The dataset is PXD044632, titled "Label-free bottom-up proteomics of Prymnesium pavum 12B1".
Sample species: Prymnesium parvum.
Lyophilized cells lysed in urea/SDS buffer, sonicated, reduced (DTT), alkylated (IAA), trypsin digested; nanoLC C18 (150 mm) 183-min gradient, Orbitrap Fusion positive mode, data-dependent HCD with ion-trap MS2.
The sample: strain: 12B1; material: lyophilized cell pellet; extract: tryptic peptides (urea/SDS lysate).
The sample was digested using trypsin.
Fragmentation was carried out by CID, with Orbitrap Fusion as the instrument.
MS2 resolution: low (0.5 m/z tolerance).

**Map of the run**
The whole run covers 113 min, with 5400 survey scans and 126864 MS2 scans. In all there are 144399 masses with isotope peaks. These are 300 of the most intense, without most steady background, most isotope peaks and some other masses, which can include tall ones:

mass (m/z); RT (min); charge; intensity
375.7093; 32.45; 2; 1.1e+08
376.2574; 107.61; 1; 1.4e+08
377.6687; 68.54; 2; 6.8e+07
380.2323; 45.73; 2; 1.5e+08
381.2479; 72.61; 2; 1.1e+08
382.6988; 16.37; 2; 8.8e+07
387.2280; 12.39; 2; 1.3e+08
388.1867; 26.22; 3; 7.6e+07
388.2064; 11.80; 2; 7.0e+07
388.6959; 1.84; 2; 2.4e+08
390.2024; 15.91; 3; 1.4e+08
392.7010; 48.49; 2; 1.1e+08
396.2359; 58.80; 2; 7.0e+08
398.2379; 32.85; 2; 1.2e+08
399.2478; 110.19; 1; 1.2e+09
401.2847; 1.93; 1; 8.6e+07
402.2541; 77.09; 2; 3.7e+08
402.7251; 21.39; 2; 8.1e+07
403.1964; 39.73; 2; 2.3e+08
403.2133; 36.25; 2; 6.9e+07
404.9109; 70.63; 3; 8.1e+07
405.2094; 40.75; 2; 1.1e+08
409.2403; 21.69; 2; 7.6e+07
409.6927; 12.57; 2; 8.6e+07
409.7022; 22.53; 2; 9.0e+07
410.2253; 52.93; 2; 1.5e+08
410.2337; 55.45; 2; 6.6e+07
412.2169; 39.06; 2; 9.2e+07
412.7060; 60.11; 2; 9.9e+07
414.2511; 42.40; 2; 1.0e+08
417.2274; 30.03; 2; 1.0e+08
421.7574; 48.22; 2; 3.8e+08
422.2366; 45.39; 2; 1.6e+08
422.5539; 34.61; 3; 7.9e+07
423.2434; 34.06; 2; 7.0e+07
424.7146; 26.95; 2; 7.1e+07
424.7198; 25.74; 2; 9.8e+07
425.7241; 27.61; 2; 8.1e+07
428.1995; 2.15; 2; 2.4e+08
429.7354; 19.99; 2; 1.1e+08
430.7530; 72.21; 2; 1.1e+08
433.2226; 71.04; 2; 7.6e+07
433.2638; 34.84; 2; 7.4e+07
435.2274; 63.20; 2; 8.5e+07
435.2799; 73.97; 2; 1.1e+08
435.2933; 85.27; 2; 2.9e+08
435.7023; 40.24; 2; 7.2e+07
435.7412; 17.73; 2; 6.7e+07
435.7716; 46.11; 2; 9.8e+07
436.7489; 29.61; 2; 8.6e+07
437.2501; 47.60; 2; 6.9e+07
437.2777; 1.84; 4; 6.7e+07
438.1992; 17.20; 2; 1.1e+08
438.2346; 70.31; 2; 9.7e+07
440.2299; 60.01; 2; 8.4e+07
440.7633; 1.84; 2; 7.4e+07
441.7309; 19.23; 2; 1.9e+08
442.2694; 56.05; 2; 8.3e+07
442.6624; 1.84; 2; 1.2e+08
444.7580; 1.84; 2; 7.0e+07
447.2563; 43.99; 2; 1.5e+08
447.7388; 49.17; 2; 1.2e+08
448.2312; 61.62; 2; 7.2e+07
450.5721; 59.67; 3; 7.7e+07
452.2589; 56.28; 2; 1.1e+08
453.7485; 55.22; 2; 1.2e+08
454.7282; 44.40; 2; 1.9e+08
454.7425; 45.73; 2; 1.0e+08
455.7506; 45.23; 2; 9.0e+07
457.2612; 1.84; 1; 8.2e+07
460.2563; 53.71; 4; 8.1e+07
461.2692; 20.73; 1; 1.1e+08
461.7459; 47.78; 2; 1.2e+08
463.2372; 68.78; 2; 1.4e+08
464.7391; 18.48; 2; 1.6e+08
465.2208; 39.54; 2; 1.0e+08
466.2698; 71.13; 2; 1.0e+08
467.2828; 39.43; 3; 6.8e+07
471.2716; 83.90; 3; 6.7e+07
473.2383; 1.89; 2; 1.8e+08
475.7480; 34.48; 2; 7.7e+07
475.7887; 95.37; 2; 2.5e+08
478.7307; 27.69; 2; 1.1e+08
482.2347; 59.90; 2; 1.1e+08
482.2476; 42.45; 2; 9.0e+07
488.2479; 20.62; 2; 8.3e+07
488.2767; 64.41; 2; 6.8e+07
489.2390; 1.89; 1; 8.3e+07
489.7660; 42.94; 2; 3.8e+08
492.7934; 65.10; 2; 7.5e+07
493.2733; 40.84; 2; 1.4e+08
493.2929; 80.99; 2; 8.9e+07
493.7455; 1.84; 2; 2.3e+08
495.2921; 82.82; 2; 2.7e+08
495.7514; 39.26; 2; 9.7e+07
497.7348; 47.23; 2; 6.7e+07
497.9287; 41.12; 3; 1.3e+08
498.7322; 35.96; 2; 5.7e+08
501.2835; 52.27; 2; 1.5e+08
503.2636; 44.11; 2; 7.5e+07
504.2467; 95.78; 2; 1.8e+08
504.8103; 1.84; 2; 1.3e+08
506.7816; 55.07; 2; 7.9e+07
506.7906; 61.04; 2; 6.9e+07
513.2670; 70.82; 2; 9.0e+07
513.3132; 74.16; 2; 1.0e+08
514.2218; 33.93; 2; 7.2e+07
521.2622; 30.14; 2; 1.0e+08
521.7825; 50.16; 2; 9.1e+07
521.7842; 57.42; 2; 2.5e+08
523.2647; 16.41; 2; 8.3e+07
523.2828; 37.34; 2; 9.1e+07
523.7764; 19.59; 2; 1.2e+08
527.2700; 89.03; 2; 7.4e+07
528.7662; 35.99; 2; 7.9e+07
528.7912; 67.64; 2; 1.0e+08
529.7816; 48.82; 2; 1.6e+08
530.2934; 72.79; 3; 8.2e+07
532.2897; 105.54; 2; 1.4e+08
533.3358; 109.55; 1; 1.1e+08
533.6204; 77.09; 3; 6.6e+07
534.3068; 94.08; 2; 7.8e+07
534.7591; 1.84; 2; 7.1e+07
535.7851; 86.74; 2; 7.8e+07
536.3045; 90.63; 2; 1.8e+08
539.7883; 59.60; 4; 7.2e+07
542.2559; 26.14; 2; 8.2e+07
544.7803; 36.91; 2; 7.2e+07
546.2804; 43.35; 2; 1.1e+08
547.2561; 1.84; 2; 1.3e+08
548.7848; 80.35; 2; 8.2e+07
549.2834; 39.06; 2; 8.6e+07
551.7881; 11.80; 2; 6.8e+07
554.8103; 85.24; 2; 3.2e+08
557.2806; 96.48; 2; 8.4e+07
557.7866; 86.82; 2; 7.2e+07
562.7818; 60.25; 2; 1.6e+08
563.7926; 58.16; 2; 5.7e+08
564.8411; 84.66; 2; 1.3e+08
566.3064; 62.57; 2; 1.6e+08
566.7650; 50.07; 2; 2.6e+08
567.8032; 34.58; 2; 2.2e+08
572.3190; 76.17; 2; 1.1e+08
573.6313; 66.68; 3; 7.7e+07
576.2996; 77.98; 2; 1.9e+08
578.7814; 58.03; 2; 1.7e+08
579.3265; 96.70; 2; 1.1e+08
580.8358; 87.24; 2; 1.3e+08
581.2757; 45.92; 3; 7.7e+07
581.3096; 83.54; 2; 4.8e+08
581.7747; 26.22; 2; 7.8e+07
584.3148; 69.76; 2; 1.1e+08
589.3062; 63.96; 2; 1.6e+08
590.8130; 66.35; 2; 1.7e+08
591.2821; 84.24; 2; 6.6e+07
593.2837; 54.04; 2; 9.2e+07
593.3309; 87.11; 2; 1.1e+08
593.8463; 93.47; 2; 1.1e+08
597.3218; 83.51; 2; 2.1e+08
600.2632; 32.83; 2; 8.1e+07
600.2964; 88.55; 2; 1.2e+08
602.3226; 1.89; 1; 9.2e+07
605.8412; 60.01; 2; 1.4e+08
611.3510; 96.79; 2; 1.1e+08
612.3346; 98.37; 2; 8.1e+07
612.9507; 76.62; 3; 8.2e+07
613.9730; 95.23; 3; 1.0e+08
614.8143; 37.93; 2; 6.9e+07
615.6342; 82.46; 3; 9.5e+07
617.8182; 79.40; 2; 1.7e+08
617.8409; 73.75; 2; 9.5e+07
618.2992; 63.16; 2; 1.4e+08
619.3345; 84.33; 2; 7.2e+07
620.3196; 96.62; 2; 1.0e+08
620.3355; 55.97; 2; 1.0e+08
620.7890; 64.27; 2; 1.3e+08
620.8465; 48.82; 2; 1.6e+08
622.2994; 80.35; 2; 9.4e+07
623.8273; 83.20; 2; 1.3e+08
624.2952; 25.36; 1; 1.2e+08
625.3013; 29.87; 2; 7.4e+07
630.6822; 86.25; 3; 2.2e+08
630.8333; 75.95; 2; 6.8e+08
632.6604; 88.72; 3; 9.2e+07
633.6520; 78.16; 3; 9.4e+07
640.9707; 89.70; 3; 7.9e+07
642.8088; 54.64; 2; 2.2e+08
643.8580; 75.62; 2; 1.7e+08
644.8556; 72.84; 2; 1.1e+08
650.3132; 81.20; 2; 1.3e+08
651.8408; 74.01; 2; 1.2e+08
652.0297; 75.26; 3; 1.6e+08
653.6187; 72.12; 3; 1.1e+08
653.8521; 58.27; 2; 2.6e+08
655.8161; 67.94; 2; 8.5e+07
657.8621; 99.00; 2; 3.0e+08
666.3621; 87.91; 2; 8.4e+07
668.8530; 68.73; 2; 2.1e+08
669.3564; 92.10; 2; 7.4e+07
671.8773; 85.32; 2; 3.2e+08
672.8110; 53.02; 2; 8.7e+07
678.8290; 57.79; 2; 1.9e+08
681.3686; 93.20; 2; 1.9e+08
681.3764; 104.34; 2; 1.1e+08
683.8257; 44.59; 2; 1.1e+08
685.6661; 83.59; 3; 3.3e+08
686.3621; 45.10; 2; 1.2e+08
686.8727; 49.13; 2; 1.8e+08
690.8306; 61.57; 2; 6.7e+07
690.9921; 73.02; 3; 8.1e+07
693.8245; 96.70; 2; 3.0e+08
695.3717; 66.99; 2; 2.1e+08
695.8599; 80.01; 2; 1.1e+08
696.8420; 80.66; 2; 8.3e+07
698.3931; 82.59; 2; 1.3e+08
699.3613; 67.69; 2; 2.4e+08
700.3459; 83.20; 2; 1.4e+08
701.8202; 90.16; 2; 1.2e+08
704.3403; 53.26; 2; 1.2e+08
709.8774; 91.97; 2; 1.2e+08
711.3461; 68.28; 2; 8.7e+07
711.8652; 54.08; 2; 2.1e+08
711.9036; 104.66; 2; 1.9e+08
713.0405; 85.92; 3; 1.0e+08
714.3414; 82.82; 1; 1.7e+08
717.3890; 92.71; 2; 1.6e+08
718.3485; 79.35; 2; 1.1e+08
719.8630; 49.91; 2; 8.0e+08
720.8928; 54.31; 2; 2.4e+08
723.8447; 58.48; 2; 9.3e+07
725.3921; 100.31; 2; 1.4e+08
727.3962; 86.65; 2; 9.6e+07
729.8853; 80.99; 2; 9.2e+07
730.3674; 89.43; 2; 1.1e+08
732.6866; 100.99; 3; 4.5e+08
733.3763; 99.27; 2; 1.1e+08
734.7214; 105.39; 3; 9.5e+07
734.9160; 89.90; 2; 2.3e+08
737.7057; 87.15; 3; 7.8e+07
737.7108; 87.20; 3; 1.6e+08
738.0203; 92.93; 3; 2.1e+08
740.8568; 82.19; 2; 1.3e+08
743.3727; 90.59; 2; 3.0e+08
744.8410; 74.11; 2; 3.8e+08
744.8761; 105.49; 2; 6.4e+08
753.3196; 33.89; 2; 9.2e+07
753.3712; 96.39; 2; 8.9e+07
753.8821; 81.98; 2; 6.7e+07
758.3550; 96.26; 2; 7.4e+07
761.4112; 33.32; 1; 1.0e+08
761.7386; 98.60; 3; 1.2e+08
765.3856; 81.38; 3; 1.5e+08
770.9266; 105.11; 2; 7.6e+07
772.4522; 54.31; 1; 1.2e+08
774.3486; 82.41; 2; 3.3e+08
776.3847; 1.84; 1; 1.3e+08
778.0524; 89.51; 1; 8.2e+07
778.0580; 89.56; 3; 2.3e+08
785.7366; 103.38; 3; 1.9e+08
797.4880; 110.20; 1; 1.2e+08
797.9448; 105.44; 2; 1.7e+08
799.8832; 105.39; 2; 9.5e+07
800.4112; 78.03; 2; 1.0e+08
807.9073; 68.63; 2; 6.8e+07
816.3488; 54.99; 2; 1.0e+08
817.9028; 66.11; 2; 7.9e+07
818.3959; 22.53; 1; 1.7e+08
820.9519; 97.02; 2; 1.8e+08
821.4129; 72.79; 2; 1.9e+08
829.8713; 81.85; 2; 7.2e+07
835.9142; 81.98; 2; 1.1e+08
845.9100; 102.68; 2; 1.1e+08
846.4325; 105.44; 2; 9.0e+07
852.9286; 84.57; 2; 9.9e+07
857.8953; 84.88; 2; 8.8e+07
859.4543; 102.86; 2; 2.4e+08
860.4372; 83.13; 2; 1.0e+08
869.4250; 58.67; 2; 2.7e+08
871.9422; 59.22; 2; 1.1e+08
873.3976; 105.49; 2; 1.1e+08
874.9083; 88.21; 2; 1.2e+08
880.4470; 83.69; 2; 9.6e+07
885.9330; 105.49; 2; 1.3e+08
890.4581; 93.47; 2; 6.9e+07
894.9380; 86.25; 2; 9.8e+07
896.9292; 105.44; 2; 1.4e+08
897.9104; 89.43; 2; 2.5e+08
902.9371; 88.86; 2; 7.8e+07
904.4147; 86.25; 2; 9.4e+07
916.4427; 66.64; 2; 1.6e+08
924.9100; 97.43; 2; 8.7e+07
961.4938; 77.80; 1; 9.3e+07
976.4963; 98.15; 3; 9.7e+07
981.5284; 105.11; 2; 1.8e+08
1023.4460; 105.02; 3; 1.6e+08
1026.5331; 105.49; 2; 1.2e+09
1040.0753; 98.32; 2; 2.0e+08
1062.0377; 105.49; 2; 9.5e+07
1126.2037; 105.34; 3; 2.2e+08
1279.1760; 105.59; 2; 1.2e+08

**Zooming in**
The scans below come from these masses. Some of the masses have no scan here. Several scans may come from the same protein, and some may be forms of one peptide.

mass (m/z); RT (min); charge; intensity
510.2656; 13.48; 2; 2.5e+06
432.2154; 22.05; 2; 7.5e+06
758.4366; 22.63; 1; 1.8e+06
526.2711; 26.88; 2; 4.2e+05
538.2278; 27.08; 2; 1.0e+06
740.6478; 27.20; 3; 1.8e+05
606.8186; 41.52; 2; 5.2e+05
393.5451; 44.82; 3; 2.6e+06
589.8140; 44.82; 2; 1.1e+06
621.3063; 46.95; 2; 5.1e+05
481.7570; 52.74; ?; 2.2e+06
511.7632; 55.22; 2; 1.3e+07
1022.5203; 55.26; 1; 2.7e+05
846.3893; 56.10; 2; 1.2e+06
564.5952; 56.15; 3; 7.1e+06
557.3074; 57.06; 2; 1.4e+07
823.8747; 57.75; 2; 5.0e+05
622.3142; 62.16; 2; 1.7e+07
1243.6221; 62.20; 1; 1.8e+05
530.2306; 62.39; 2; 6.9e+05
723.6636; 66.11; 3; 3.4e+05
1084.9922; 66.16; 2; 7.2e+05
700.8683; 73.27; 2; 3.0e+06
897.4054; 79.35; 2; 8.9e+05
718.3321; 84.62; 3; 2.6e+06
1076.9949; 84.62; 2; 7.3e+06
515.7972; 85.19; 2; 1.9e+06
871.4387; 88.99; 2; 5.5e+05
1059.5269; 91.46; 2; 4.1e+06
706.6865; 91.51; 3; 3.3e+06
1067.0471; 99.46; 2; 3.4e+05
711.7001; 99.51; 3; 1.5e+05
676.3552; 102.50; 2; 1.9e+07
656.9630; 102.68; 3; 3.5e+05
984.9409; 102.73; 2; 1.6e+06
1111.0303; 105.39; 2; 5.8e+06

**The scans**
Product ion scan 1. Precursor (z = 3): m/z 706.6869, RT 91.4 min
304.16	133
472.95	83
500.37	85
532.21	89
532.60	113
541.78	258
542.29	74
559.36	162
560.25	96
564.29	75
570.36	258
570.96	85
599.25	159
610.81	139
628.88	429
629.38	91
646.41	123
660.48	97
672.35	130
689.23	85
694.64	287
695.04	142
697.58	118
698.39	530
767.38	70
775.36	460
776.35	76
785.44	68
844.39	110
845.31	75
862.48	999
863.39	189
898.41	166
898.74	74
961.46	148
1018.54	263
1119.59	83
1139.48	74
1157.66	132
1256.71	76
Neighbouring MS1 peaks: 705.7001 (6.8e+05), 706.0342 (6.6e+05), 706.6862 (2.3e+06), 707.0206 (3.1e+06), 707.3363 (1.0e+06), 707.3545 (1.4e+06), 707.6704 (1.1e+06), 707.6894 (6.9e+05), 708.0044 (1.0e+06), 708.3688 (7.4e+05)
ID: VQEEIVSLTTGVSDQDLER - 0.99
Protein: Mitochondrial-processing peptidase subunit beta (AB1Y20_022992, A0AB34JEX8)
Ions assigned:
304.16: y2
532.21: y4
660.48: y5
775.36: y6
862.48: y7
961.46: y8
1018.54: y9
1119.59: y10
610.81: y11^2
599.25: b5
698.39: b6
785.44: b7
898.41: b8
500.37: b9^2
1157.66: b11
1256.71: b12
628.88: b12^2
672.35: b13^2
844.39: y7-H2O
767.38: b7-H2O
541.78: b10-H2O^2
1139.48: b11-H2O
570.36: b11-H2O^2
776.35: y6+i
845.31: y7-H2O+i
863.39: y7+i

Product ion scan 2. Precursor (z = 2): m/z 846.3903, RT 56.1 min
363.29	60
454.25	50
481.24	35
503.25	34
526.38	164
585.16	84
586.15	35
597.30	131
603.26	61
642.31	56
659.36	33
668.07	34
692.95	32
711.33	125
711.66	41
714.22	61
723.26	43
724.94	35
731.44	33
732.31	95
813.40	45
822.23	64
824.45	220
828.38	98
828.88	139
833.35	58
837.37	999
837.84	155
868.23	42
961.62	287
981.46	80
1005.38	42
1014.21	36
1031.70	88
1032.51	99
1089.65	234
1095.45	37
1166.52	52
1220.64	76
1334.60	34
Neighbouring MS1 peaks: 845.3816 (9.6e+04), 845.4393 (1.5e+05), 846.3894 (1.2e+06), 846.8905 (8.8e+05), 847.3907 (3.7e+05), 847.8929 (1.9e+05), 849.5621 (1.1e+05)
ID: EVENMGAHLNAYTSR - 0.99
Protein: Mitochondrial-processing peptidase subunit beta (AB1Y20_022992, A0AB34JEX8)
Ions assigned:
363.29: y3
526.38: y4
597.30: y5
711.33: y6
824.45: y7
961.62: y8
481.24: y8^2
1032.51: y9
1089.65: y10
1220.64: y11
1334.60: y12
668.07: y12^2
732.31: y13^2
603.26: b5
731.44: b7
868.23: b8
981.46: b9
1095.45: b10
1166.52: b11
454.25: b4-H2O
585.16: b5-H2O
642.31: b6-H2O
714.22: b7-NH3
837.37: prec-H2O^2

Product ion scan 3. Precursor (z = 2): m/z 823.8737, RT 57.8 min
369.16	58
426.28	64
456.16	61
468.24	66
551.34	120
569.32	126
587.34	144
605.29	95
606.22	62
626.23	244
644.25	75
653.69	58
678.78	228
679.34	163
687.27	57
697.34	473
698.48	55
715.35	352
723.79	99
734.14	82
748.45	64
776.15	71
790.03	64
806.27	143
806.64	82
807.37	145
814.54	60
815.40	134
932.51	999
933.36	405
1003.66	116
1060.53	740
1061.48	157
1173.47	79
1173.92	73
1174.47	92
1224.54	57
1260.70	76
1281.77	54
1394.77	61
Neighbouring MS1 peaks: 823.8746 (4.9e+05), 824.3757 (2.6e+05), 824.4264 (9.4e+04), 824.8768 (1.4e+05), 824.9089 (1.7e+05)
ID: EAEGSLGAPTEDDSLR - 0.99
Protein: Uncharacterized protein (AB1Y20_000524, A0AB34K5K9)
Ions assigned:
605.29: y5
734.14: y6
932.51: y8
1003.66: y9
1060.53: y10
1173.47: y11
1260.70: y12
723.79: y14^2
587.34: b6
644.25: b7
715.35: b8
369.16: b4-H2O
456.16: b5-H2O
569.32: b6-H2O
626.23: b7-H2O
697.34: b8-H2O
687.27: a8
698.48: b8-H2O+i
933.36: y8+i
1061.48: y10+i

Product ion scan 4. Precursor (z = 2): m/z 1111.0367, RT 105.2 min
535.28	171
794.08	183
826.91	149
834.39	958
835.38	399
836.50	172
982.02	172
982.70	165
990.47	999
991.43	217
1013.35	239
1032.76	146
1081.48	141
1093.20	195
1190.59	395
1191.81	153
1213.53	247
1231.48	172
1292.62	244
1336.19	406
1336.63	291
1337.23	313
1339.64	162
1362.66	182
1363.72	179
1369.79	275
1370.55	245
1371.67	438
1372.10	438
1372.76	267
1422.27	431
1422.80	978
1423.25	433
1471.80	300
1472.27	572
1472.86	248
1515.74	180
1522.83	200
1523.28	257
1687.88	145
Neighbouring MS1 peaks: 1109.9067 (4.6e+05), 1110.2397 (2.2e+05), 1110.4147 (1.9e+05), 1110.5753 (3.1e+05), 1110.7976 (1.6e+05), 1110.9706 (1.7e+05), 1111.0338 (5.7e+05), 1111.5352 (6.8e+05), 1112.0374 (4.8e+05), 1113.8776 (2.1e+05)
ID: IASENTGGETATVGVWIDTGSR - 0.60
Protein: Mitochondrial-processing peptidase subunit beta (AB1Y20_022992, A0AB34JEX8), if the peptide is right
Ions assigned:
535.28: y5
834.39: y7
990.47: y9
1190.59: y11
1362.66: y13
1231.48: b13
1013.35: b11-H2O
1213.53: b13-H2O
1369.79: b15-H2O
835.38: y7+i
991.43: y9+i
1363.72: y13+i

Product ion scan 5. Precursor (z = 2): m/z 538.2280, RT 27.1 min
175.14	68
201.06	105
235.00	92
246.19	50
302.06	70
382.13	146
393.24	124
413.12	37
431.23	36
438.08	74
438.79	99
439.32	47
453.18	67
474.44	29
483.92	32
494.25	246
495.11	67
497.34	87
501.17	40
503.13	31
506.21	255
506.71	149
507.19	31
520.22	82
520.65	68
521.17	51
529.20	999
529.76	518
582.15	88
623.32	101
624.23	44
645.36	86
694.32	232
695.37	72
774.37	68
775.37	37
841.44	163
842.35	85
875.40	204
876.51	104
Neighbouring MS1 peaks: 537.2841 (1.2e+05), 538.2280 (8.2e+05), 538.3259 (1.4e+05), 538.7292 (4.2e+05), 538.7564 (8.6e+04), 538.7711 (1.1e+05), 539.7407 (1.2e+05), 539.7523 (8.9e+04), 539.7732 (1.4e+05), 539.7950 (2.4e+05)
ID: M(ox)SM(ox)AETFAR - 0.99
Protein: Mitochondrial-processing peptidase subunit beta (AB1Y20_022992, A0AB34JEX8)
Ions assigned:
175.14: y1
246.19: y2
393.24: y3
494.25: y4
623.32: y5
694.32: y6
841.44: y7
235.00: b2
382.13: b3
453.18: b4
582.15: b5
529.20: prec-H2O^2
495.11: y4+i
624.23: y5+i
695.37: y6+i
842.35: y7+i

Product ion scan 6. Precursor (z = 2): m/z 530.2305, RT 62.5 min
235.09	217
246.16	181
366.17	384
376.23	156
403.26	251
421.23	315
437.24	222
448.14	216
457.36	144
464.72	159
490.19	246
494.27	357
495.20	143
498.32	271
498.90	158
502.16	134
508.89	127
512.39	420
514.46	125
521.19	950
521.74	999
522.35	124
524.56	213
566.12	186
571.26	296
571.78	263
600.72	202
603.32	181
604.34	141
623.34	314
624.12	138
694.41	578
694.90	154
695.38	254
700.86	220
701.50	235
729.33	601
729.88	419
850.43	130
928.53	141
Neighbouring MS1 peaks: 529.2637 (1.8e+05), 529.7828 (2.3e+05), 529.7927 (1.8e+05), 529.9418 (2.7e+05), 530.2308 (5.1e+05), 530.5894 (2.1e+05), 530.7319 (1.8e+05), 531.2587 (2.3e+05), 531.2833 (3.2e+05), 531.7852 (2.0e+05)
Compared with scan 5, this peptide measures about 15.99 Da lighter. Recurring here: that scan's y2, y4, y5 and y6. Moved by the same mass: scan 5's b3 to 366.17, b4 to 437.24, b5 to 566.12.
ID: MSM(ox)AETFAR - 0.90; M(ox)SMAETFAR - 0.05
Protein: Mitochondrial-processing peptidase subunit beta (AB1Y20_022992, A0AB34JEX8)
Ions assigned, taking the likeliest candidate:
246.16: y2
494.27: y4
623.34: y5
694.41: y6
421.23: y7^2
928.53: y8
464.72: y8^2
366.17: b3
437.24: b4
566.12: b5
376.23: y3-NH3
521.19: prec-H2O^2
495.20: y4+i

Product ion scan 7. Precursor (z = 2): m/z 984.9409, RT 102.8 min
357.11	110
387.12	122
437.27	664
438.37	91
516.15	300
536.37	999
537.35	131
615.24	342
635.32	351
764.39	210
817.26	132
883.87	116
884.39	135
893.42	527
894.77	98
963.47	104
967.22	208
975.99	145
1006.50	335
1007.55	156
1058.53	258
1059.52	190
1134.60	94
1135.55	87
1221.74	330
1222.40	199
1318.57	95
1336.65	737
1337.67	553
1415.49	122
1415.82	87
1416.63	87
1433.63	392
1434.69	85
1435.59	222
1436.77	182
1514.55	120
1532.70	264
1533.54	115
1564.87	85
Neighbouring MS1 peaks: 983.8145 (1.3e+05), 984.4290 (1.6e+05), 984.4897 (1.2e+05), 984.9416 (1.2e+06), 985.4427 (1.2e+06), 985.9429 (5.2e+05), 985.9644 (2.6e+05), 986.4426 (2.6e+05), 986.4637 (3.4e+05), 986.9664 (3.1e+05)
ID: EM(ox)QEVDSQIEEVVFDR - 0.99
Protein: Mitochondrial-processing peptidase subunit beta (AB1Y20_022992, A0AB34JEX8)
Ions assigned:
437.27: y3
536.37: y4
635.32: y5
764.39: y6
893.42: y7
1006.50: y8
1134.60: y9
1221.74: y10
1336.65: y11
1435.59: y12
1564.87: y13
963.47: b8
1433.63: b12
1532.70: b13
1318.57: y11-H2O
387.12: b3-H2O
516.15: b4-H2O
615.24: b5-H2O
817.26: b7-H2O
1058.53: b9-H2O
975.99: prec-H2O^2
438.37: y3+i
537.35: y4+i
1007.55: y8+i
1059.52: b9-H2O+i
1337.67: y11+i
1434.69: b12+i
1436.77: y12+i
1533.54: b13+i

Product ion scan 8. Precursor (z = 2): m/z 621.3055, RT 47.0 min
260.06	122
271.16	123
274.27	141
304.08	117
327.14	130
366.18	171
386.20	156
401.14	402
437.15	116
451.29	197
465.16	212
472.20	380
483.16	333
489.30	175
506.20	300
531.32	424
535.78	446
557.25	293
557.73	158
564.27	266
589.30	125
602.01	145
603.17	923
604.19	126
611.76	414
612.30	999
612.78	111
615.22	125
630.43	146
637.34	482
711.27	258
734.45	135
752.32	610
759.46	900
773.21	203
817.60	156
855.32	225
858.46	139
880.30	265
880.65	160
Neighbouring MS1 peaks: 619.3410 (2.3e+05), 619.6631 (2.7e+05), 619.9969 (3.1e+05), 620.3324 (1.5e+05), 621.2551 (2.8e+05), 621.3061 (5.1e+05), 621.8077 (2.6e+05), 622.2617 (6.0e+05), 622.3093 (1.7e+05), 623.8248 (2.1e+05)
ID: GGGPDVEVQEVR - 0.99
Protein: Uncharacterized protein (AB1Y20_000524, A0AB34K5K9)
Ions assigned:
274.27: y2
531.32: y4
630.43: y5
759.46: y6
858.46: y7
535.78: y9^2
564.27: y10^2
483.16: b6
711.27: b8
386.20: y3-NH3
366.18: b5-H2O
465.16: b6-H2O

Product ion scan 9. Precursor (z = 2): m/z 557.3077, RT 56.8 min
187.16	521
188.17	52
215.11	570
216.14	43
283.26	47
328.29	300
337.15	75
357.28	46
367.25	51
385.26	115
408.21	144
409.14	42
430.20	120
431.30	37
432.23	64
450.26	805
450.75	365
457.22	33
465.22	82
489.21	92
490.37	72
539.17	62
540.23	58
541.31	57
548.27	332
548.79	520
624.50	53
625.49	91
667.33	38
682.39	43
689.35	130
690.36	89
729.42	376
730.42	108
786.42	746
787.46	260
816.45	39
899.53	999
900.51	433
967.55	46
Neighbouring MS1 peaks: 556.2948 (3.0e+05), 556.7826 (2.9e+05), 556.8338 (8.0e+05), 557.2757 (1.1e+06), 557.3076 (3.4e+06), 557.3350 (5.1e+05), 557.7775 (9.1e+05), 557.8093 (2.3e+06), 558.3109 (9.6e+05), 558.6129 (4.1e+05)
ID: TILGPEENIK - 0.90
Protein: Mitochondrial-processing peptidase subunit beta (AB1Y20_022992, A0AB34JEX8)
Ions assigned:
729.42: y6
786.42: y7
899.53: y8
450.26: y8^2
215.11: b2
328.29: b3
385.26: b4
967.55: b9
367.25: b4-H2O
187.16: a2
548.79: prec-H2O^2
730.42: y6+i
787.46: y7+i
900.51: y8+i

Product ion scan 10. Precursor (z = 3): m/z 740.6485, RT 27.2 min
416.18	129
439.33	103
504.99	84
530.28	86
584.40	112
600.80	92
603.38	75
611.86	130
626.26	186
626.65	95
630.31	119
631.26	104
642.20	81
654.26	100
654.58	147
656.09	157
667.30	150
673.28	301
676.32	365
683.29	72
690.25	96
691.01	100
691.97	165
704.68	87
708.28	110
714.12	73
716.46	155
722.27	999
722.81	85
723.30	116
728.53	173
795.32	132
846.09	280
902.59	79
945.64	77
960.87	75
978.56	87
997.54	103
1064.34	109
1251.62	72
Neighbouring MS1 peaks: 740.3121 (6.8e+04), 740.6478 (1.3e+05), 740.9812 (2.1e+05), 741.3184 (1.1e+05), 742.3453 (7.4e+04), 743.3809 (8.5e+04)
ID: DSPTETTGGDDEAGGAGGGAADRR - 0.90
Protein: Uncharacterized protein (AB1Y20_000524, A0AB34K5K9)
Ions assigned:
630.31: y14^2
716.46: y16^2
795.32: y18^2
846.09: y19^2
960.87: y21^2
673.28: y22^3
530.28: b5
667.30: b14^2
945.64: b22^2
714.12: b7-H2O
722.27: b16-H2O^2

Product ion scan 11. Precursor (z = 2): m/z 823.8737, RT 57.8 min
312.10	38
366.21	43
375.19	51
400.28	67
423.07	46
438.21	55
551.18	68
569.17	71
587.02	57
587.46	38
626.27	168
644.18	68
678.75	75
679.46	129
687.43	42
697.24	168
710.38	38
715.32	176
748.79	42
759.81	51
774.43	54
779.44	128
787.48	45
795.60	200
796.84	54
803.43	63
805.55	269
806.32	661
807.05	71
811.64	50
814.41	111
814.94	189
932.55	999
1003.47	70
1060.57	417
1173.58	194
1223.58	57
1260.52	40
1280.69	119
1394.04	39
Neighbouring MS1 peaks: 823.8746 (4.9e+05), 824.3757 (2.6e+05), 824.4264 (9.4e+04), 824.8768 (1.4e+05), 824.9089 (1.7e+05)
Same precursor as scan 3 and at about the same time. Shared peaks include that scan's b7, b8, y8, y9, y10, y11 and y12.
ID: EAEGSLGAPTEDDSLR - 0.90
Protein: Uncharacterized protein (AB1Y20_000524, A0AB34K5K9)
Ions assigned:
375.19: y3
932.55: y8
1003.47: y9
1060.57: y10
1173.58: y11
1260.52: y12
644.18: b7
715.32: b8
312.10: b3-H2O
569.17: b6-H2O
626.27: b7-H2O
697.24: b8-H2O
687.43: a8
814.94: prec-H2O^2

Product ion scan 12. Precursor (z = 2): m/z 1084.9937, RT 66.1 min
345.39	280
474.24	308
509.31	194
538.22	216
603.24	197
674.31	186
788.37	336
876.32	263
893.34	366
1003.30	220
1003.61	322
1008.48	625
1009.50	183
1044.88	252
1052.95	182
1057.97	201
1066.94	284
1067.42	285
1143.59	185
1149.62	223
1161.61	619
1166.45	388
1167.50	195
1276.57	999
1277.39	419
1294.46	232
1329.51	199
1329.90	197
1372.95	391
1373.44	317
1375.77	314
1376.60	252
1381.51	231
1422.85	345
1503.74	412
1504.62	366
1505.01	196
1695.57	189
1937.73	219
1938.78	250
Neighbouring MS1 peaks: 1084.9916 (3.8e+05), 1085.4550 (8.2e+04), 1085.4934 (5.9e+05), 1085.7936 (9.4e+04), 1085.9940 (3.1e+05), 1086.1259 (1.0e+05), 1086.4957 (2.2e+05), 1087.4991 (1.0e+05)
ID: YNM(ox)LQQVDGTSQNAEEIGR - 0.99
Protein: Mitochondrial-processing peptidase subunit beta (AB1Y20_022992, A0AB34JEX8)
Ions assigned:
345.39: y3
474.24: y4
603.24: y5
674.31: y6
788.37: y7
1003.61: y9
1161.61: y11
1276.57: y12
1375.77: y13
1503.74: y14
538.22: b4
893.34: b7
1008.48: b8
1166.45: b10
1381.51: b12
1695.57: b15
1937.73: b17
1143.59: y11-H2O
876.32: b7-NH3
1149.62: b10-NH3
1009.50: b8+i
1167.50: b10+i
1277.39: y12+i
1376.60: y13+i
1504.62: y14+i
1938.78: b17+i

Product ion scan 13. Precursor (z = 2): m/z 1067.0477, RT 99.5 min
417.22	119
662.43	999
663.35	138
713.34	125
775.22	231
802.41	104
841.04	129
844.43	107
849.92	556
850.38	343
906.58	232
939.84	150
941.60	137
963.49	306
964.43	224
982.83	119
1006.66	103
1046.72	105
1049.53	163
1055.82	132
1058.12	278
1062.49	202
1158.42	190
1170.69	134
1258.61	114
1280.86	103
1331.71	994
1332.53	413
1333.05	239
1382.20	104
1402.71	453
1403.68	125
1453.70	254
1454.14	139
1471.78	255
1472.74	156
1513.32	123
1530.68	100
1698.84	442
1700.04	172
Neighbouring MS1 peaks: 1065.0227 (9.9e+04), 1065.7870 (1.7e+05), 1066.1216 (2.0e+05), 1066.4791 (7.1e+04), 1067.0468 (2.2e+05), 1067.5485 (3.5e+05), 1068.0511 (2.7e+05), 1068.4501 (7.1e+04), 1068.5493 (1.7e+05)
ID: FSSLPAQAPTAVTSLPNEFR - 0.90
Protein: Mitochondrial-processing peptidase subunit beta (AB1Y20_022992, A0AB34JEX8)
Ions assigned:
662.43: y5
963.49: y8
1062.49: y9
1331.71: y12
1402.71: y13
1530.68: y14
1698.84: y16
849.92: y16^2
906.58: y17^2
802.41: b8
1170.69: b12
1471.78: b15
844.43: y7-H2O
841.04: y16-H2O^2
417.22: b4-H2O
713.34: b7-H2O
1453.70: b15-H2O
1058.12: prec-H2O^2
663.35: y5+i
964.43: y8+i
1332.53: y12+i
1403.68: y13+i
1472.74: b15+i
1700.04: y16+i

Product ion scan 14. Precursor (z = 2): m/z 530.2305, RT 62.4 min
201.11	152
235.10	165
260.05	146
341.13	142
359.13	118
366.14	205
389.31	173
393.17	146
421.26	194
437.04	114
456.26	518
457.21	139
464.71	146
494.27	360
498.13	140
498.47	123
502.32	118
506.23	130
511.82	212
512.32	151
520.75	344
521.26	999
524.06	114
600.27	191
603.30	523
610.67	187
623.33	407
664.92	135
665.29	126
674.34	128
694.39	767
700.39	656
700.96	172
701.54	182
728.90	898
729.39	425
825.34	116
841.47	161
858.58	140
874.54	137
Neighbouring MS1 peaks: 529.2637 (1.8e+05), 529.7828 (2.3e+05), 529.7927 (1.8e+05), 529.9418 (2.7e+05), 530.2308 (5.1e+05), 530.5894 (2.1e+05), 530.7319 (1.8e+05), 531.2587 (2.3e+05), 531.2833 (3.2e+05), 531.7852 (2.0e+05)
The same precursor as scan 6 and at about the same time. Shared peaks include that scan's b3, b4, y4, y5, y6, y7^2 and y8^2.
ID: MSM(ox)AETFAR - 0.90; M(ox)SMAETFAR - 0.10
Protein: Mitochondrial-processing peptidase subunit beta (AB1Y20_022992, A0AB34JEX8)
Ions assigned, taking the likeliest candidate:
393.17: y3
494.27: y4
623.33: y5
694.39: y6
841.47: y7
421.26: y7^2
464.71: y8^2
366.14: b3
437.04: b4
201.11: b2-H2O
521.26: prec-H2O^2

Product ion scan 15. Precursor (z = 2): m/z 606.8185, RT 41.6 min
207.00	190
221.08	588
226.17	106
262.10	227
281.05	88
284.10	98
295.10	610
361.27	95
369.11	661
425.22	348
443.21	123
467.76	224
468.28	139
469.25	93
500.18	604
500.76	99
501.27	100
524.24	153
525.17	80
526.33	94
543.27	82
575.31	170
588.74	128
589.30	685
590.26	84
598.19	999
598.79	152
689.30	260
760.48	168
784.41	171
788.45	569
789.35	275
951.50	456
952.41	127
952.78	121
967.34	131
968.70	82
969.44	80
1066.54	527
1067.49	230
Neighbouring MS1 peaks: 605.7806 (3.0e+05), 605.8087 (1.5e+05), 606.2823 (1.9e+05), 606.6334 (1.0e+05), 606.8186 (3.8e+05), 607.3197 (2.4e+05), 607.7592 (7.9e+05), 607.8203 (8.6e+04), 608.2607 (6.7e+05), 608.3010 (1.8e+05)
ID: RQALGYVYDK - 0.99
Protein: Large ribosomal subunit protein bL17c (AB1Y20_016453, A0AB34IF81)
Ions assigned:
262.10: y2
425.22: y3
524.24: y4
469.25: b4
526.33: b5
689.30: b6
788.45: b7
951.50: b8
1066.54: b9
760.48: a7
598.19: prec-H2O^2
789.35: b7+i
952.41: b8+i
1067.49: b9+i

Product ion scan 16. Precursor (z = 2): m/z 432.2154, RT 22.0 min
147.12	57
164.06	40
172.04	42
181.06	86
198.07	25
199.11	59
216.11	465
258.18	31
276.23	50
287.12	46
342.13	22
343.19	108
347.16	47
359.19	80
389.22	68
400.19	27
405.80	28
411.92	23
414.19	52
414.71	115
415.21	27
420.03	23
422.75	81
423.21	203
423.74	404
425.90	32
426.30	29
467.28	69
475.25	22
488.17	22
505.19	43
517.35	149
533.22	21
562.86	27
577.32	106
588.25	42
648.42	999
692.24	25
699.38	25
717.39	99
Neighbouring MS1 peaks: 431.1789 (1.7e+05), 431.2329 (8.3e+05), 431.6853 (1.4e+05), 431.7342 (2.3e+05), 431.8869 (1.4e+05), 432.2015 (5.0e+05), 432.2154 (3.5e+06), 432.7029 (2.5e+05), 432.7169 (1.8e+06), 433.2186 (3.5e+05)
ID: SQMQLEK - 0.98
Protein: Mitochondrial-processing peptidase subunit beta (AB1Y20_022992, A0AB34JEX8)
Ions assigned:
147.12: y1
276.23: y2
389.22: y3
517.35: y4
648.42: y5
216.11: b2
347.16: b3
475.25: b4
588.25: b5
717.39: b6
258.18: y2-H2O
198.07: b2-H2O
199.11: b2-NH3
699.38: b6-H2O
423.21: prec-H2O^2

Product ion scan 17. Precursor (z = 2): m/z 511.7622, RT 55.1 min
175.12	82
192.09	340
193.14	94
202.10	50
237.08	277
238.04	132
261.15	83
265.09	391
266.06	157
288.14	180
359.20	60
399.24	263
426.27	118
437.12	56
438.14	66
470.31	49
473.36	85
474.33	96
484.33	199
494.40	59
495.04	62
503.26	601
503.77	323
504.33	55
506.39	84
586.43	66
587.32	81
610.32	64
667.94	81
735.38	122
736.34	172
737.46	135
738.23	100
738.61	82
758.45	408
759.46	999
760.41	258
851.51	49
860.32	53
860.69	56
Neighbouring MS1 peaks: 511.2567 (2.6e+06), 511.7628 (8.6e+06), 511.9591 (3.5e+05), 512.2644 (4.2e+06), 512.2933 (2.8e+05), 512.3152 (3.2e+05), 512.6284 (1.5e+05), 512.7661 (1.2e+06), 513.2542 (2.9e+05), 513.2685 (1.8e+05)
ID: YTGDLNALR - 0.99
Protein: Mitochondrial-processing peptidase subunit beta (AB1Y20_022992, A0AB34JEX8)
Ions assigned:
175.12: y1
288.14: y2
359.20: y3
473.36: y4
586.43: y5
758.45: y7
265.09: b2
437.12: b4
735.38: b7
237.08: a2 or y4^2
503.26: prec-H2O^2

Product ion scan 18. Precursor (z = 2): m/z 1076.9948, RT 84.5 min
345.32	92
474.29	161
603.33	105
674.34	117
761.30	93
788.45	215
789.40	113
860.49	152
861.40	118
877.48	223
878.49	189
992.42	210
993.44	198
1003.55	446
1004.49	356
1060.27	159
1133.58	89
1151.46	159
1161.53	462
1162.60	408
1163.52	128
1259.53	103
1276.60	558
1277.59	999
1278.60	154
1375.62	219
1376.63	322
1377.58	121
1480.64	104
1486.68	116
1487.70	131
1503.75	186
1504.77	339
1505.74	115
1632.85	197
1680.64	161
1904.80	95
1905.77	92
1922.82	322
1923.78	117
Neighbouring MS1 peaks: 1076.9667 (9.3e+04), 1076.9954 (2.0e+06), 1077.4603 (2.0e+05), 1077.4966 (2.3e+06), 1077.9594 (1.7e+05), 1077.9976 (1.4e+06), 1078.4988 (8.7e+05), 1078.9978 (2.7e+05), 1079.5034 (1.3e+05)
Relative to scan 12, this peptide measures about 16.00 Da lighter. Recurring here: that scan's y5, y6, y7, y9, y11, y12, y13 and y14. Moved by the same mass: that scan's b7 to 877.48, b8 to 992.42.
ID: YNMLQQVDGTSQNAEEIGR - 0.99
Protein: Mitochondrial-processing peptidase subunit beta (AB1Y20_022992, A0AB34JEX8)
Ions assigned:
345.32: y3
474.29: y4
603.33: y5
674.34: y6
788.45: y7
1003.55: y9
1161.53: y11
1276.60: y12
1375.62: y13
1503.75: y14
877.48: b7
992.42: b8
1259.53: y12-NH3
1486.68: y14-NH3
761.30: b6-NH3
860.49: b7-NH3
1133.58: b10-NH3
1904.80: b17-NH3
789.40: y7+i
1004.49: y9+i
1162.60: y11+i
1487.70: y14-NH3+i
1905.77: b17-NH3+i

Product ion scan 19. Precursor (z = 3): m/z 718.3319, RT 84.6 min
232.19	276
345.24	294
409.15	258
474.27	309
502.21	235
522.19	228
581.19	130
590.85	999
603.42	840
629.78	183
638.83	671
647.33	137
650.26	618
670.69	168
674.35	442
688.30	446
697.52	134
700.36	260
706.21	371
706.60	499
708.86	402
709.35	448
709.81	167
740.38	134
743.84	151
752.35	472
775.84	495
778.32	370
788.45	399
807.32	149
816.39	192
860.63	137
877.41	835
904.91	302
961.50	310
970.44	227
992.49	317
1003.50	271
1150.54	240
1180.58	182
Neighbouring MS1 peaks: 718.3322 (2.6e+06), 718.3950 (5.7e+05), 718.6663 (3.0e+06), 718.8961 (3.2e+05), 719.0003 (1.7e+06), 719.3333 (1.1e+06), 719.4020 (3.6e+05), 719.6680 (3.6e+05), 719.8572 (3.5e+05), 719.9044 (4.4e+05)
Same neutral mass as scan 18, at another charge and at about the same time. Shared peaks include that scan's b7, b8, y3, y4, y5, y6, y7 and y9.
ID: YNMLQQVDGTSQNAEEIGR - 0.99
Protein: Mitochondrial-processing peptidase subunit beta (AB1Y20_022992, A0AB34JEX8)
Ions assigned:
232.19: y2
345.24: y3
474.27: y4
603.42: y5
674.35: y6
788.45: y7
1003.50: y9
502.21: y9^2
581.19: y11^2
638.83: y12^2
688.30: y13^2
752.35: y14^2
816.39: y15^2
409.15: b3
522.19: b4
650.26: b5
778.32: b6
877.41: b7
992.49: b8
1150.54: b10
740.38: b13^2
775.84: b14^2
904.91: b16^2
961.50: b17^2
629.78: y12-H2O^2
807.32: y15-H2O^2
743.84: y14-NH3^2 or y14-H2O^2

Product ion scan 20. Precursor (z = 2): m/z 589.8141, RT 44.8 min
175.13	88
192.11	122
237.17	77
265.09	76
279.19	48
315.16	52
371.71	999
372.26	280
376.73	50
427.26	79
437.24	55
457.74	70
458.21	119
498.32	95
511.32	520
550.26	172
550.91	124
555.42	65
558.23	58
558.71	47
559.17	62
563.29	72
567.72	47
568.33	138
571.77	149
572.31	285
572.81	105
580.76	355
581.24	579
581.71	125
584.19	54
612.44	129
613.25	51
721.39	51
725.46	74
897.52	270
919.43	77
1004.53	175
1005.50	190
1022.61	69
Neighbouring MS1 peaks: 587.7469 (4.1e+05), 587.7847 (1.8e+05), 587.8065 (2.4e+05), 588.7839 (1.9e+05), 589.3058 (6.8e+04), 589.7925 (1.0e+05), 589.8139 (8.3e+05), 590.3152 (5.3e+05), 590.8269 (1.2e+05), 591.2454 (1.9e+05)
Against scan 17, the neutral mass is about 156.10 Da heavier. Recurring here: scan 17's b2, b4 and y1.
ID: YTGDLNALRR - 0.90
Protein: Mitochondrial-processing peptidase subunit beta (AB1Y20_022992, A0AB34JEX8)
Ions assigned:
175.13: y1
315.16: y5^2
371.71: y6^2
458.21: y8^2
265.09: b2
437.24: b4
550.26: b5
1004.53: b9
427.26: y3-NH3
498.32: y4-NH3
612.44: y5-NH3
725.46: y6-NH3
897.52: y8-NH3
237.17: a2
581.24: prec-H2O^2
613.25: y5-NH3+i

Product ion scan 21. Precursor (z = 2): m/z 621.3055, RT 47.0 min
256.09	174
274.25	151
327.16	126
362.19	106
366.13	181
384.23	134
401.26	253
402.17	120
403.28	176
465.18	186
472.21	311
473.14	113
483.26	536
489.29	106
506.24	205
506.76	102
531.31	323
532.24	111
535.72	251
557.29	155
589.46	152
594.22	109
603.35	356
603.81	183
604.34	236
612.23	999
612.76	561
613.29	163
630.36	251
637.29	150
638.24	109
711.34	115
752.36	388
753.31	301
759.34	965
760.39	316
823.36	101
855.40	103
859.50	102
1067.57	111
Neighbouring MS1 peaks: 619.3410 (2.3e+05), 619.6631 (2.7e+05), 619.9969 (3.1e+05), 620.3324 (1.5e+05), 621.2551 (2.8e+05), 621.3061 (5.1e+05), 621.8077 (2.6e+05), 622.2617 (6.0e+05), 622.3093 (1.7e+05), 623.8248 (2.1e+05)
The same precursor as scan 8 and at about the same time. The peaks in common include scan 8's b6, b8, y2, y4, y5, y6 and y9^2.
ID: GGGPDVEVQEVR - 0.99
Protein: Uncharacterized protein (AB1Y20_000524, A0AB34K5K9)
Ions assigned:
274.25: y2
403.28: y3
531.31: y4
630.36: y5
759.34: y6
535.72: y9^2
384.23: b5
483.26: b6
711.34: b8
1067.57: b11
366.13: b5-H2O
465.18: b6-H2O
594.22: b7-H2O
612.76: prec-H2O^2
532.24: y4+i
760.39: y6+i

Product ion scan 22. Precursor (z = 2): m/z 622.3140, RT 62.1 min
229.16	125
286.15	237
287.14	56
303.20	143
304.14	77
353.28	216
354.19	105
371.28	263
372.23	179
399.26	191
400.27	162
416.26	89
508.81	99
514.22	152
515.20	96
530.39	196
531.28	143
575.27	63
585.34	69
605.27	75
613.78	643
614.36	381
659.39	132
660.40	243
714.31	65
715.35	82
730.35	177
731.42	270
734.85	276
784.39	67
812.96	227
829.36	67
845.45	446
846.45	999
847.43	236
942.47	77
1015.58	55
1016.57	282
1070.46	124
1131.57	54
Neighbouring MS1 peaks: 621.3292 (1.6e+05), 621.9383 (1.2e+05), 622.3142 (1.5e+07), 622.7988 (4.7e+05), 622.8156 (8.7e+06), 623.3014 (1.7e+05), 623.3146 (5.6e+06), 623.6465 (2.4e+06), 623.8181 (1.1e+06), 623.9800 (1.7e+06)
ID: IDGIDAENLQR - 0.99
Protein: Mitochondrial-processing peptidase subunit beta (AB1Y20_022992, A0AB34JEX8)
Ions assigned:
303.20: y2
416.26: y3
530.39: y4
659.39: y5
730.35: y6
845.45: y7
1015.58: y9
229.16: b2
286.15: b3
399.26: b4
514.22: b5
585.34: b6
714.31: b7
371.28: a4
613.78: prec-H2O^2

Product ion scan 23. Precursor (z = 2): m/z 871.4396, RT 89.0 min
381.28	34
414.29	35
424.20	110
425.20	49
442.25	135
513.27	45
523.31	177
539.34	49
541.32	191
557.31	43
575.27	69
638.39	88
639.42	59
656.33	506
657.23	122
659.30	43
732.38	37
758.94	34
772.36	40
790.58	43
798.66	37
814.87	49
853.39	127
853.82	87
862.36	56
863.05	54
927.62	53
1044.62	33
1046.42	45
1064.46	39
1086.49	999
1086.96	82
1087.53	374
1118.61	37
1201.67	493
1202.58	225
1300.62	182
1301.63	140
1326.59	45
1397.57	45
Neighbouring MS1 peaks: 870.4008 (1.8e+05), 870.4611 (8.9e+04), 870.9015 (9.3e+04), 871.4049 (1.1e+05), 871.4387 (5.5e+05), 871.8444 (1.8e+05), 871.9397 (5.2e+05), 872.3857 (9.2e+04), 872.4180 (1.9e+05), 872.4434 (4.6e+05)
ID: AGVTLVDPPEGMELSAR - 0.90
Protein: GCK domain-containing protein (AB1Y20_016786, A0AB34IBZ2)
Ions assigned:
575.27: y5
1086.49: y10
1201.67: y11
1300.62: y12
442.25: b5
541.32: b6
656.33: b7
557.31: y5-H2O
424.20: b5-H2O
523.31: b6-H2O
638.39: b7-H2O
414.29: a5
513.27: a6
862.36: prec-H2O^2
657.23: b7+i
1202.58: y11+i
1301.63: y12+i

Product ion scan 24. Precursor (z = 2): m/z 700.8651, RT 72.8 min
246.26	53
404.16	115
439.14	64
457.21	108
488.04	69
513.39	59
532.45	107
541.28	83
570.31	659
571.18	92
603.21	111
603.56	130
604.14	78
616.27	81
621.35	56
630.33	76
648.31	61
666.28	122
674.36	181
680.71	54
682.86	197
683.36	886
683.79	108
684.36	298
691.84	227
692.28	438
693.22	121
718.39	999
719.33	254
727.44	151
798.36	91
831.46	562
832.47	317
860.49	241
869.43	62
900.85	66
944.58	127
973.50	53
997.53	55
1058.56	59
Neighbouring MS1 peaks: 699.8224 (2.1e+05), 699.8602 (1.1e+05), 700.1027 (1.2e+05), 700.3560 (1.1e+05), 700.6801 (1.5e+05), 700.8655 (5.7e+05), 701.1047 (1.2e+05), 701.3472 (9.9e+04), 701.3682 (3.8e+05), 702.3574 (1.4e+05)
ID: AVGEALWAAQGTAR - 0.99
Protein: Hemimethylated DNA-binding domain-containing protein (AB1Y20_008864, A0AB34IVS4)
Ions assigned:
246.26: y2
404.16: y4
532.45: y5
603.56: y6
674.36: y7
860.49: y8
973.50: y9
616.27: y12^2
541.28: b6
727.44: b7
798.36: b8
869.43: b9
997.53: b10
513.39: a6
692.28: prec-H2O^2

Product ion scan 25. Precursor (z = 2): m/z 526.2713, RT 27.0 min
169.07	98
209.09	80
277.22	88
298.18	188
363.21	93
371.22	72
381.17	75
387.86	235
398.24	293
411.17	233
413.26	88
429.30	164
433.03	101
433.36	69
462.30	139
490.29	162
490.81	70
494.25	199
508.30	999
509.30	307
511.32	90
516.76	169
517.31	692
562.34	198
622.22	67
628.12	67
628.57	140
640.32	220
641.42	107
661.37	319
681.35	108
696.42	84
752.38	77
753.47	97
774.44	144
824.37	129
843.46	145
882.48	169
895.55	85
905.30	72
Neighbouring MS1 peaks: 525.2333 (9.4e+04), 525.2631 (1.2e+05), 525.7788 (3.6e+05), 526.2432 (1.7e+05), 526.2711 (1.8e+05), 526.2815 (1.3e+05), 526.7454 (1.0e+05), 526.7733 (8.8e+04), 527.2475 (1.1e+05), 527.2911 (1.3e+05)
ID: VGAYVETNAK - 0.99
Protein: Hemimethylated DNA-binding domain-containing protein (AB1Y20_008864, A0AB34IVS4)
Ions assigned:
433.36: y4
562.34: y5
661.37: y6
824.37: y7
895.55: y8
490.29: b5
905.30: b9
363.21: a4
462.30: a5
517.31: prec-H2O^2

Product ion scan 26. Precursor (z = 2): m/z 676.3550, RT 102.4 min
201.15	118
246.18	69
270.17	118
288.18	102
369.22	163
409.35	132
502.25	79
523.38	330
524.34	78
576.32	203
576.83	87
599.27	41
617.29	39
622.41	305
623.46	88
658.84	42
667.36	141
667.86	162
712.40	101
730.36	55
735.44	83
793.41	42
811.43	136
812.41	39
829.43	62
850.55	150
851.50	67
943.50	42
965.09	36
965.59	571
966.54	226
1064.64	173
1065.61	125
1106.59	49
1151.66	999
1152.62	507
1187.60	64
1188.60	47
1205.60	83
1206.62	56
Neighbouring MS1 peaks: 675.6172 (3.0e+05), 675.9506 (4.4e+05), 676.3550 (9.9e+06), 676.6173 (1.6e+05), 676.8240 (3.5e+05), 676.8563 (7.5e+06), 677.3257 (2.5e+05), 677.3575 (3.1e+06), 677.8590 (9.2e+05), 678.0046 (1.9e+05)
ID: SISVDDIVNYVK - 0.99
Protein: Mitochondrial-processing peptidase subunit beta (AB1Y20_022992, A0AB34JEX8)
Ions assigned:
246.18: y2
409.35: y3
523.38: y4
622.41: y5
735.44: y6
850.55: y7
965.59: y8
1064.64: y9
1151.66: y10
576.32: y10^2
201.15: b2
288.18: b3
502.25: b5
617.29: b6
730.36: b7
829.43: b8
943.50: b9
1106.59: b10
1205.60: b11
270.17: b3-H2O
369.22: b4-H2O
599.27: b6-H2O
712.40: b7-H2O
811.43: b8-H2O
1187.60: b11-H2O
667.36: prec-H2O^2
524.34: y4+i
623.46: y5+i
812.41: b8-H2O+i
851.50: y7+i
966.54: y8+i
1065.61: y9+i
1152.62: y10+i
1206.62: b11+i

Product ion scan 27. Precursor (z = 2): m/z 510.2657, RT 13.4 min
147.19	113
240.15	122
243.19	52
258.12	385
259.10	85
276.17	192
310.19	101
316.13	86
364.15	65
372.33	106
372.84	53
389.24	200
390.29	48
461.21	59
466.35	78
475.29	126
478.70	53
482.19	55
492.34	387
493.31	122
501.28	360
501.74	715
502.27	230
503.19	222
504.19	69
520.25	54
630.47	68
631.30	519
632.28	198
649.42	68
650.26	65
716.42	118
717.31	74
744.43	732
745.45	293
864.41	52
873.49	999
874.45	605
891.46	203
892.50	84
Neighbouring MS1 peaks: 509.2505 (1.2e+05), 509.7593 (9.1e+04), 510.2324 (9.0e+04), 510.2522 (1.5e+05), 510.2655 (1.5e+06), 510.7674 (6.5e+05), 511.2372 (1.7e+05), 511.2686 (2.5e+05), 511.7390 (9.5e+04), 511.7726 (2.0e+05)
Compared with scan 16, this peptide measures about 156.10 Da heavier. The peaks in common include scan 16's y1, y2 and y3. Shifted by that mass: that scan's b4 to 631.30 (b5 here), b5 to 744.43 (b6 here), b6 to 873.49 (b7 here).
ID: RSQMQLEK - 0.99
Protein: Mitochondrial-processing peptidase subunit beta (AB1Y20_022992, A0AB34JEX8)
Ions assigned:
147.19: y1
276.17: y2
389.24: y3
631.30: b5
744.43: b6
372.84: b6^2
873.49: b7
258.12: y2-H2O
630.47: y5-H2O
475.29: a4
716.42: a6
372.33: b3 or y3-NH3
501.28: prec-H2O^2
390.29: y3+i
632.28: b5+i
745.45: b6+i
874.45: b7+i

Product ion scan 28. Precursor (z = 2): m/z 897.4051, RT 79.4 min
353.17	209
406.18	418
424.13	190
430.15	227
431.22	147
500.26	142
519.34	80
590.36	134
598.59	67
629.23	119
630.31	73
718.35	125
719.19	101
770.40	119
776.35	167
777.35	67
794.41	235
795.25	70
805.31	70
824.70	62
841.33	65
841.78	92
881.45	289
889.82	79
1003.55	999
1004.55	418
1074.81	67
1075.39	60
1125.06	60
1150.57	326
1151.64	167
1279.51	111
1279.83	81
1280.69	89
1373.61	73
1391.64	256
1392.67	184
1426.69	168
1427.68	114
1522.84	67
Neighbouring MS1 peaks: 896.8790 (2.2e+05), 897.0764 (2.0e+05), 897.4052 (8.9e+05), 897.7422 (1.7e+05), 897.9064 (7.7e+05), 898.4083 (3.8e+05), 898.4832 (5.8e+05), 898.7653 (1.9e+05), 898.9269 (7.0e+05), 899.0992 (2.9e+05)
ID: unknown

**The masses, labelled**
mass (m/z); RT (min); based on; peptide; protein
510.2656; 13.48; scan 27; RSQMQLEK; Mitochondrial-processing peptidase subunit beta (A0AB34JEX8)
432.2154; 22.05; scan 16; SQMQLEK; Mitochondrial-processing peptidase subunit beta (A0AB34JEX8)
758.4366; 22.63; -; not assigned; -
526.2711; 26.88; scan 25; VGAYVETNAK; Hemimethylated DNA-binding domain-containing protein (A0AB34IVS4)
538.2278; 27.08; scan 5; M(ox)SM(ox)AETFAR; Mitochondrial-processing peptidase subunit beta (A0AB34JEX8)
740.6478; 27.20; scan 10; DSPTETTGGDDEAGGAGGGAADRR; Uncharacterized protein (A0AB34K5K9)
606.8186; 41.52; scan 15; RQALGYVYDK; Large ribosomal subunit protein bL17c (A0AB34IF81)
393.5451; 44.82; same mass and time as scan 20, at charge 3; YTGDLNALRR; Mitochondrial-processing peptidase subunit beta (A0AB34JEX8)
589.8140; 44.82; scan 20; YTGDLNALRR; Mitochondrial-processing peptidase subunit beta (A0AB34JEX8)
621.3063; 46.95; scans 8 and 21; GGGPDVEVQEVR; Uncharacterized protein (A0AB34K5K9)
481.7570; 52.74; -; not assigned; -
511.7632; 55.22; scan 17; YTGDLNALR; Mitochondrial-processing peptidase subunit beta (A0AB34JEX8)
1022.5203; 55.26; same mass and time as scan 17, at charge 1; YTGDLNALR; Mitochondrial-processing peptidase subunit beta (A0AB34JEX8)
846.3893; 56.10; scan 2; EVENMGAHLNAYTSR; Mitochondrial-processing peptidase subunit beta (A0AB34JEX8)
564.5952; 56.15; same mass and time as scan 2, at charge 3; EVENMGAHLNAYTSR; Mitochondrial-processing peptidase subunit beta (A0AB34JEX8)
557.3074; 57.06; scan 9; TILGPEENIK; Mitochondrial-processing peptidase subunit beta (A0AB34JEX8)
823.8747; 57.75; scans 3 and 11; EAEGSLGAPTEDDSLR; Uncharacterized protein (A0AB34K5K9)
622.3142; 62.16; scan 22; IDGIDAENLQR; Mitochondrial-processing peptidase subunit beta (A0AB34JEX8)
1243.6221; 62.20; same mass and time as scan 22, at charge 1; IDGIDAENLQR; Mitochondrial-processing peptidase subunit beta (A0AB34JEX8)
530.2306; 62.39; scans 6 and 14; MSM(ox)AETFAR (site uncertain); Mitochondrial-processing peptidase subunit beta (A0AB34JEX8)
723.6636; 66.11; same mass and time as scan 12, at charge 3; YNM(ox)LQQVDGTSQNAEEIGR; Mitochondrial-processing peptidase subunit beta (A0AB34JEX8)
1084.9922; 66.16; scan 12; YNM(ox)LQQVDGTSQNAEEIGR; Mitochondrial-processing peptidase subunit beta (A0AB34JEX8)
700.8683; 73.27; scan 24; AVGEALWAAQGTAR; Hemimethylated DNA-binding domain-containing protein (A0AB34IVS4)
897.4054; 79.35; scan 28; not assigned; -
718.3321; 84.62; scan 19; YNMLQQVDGTSQNAEEIGR; Mitochondrial-processing peptidase subunit beta (A0AB34JEX8)
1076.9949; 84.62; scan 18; YNMLQQVDGTSQNAEEIGR; Mitochondrial-processing peptidase subunit beta (A0AB34JEX8)
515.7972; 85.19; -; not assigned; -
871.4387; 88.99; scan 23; AGVTLVDPPEGMELSAR; GCK domain-containing protein (A0AB34IBZ2)
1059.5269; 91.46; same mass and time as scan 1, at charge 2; VQEEIVSLTTGVSDQDLER; Mitochondrial-processing peptidase subunit beta (A0AB34JEX8)
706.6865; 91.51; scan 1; VQEEIVSLTTGVSDQDLER; Mitochondrial-processing peptidase subunit beta (A0AB34JEX8)
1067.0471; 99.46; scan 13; FSSLPAQAPTAVTSLPNEFR; Mitochondrial-processing peptidase subunit beta (A0AB34JEX8)
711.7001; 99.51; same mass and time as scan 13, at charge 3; FSSLPAQAPTAVTSLPNEFR; Mitochondrial-processing peptidase subunit beta (A0AB34JEX8)
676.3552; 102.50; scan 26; SISVDDIVNYVK; Mitochondrial-processing peptidase subunit beta (A0AB34JEX8)
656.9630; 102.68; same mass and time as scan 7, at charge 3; EM(ox)QEVDSQIEEVVFDR; Mitochondrial-processing peptidase subunit beta (A0AB34JEX8)
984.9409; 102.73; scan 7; EM(ox)QEVDSQIEEVVFDR; Mitochondrial-processing peptidase subunit beta (A0AB34JEX8)
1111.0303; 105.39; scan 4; IASENTGGETATVGVWIDTGSR (uncertain); Mitochondrial-processing peptidase subunit beta (A0AB34JEX8), if the peptide is right

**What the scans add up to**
- Scans 1, 2, 5, 6, 7, 9, 12, 13, 14, 16, 17, 18, 19, 20, 22, 26 and 27: 13 peptides of Mitochondrial-processing peptidase subunit beta (AB1Y20_022992, A0AB34JEX8). These scans cover residues 17-36, 82-104, 149-164, 178-199, 353-371, 378-396, 405-424 and 446-455 of its 462 residues. Scan 4 may belong here too.
- Scans 3, 8, 10, 11 and 21: 3 peptides of Uncharacterized protein (AB1Y20_000524, A0AB34K5K9). These scans cover residues 212-235, 502-517 and 618-629 of its 792 residues.
- Scans 24 and 25: 2 peptides of Hemimethylated DNA-binding domain-containing protein (AB1Y20_008864, A0AB34IVS4). These scans cover residues 421-434 and 456-465 of its 788 residues.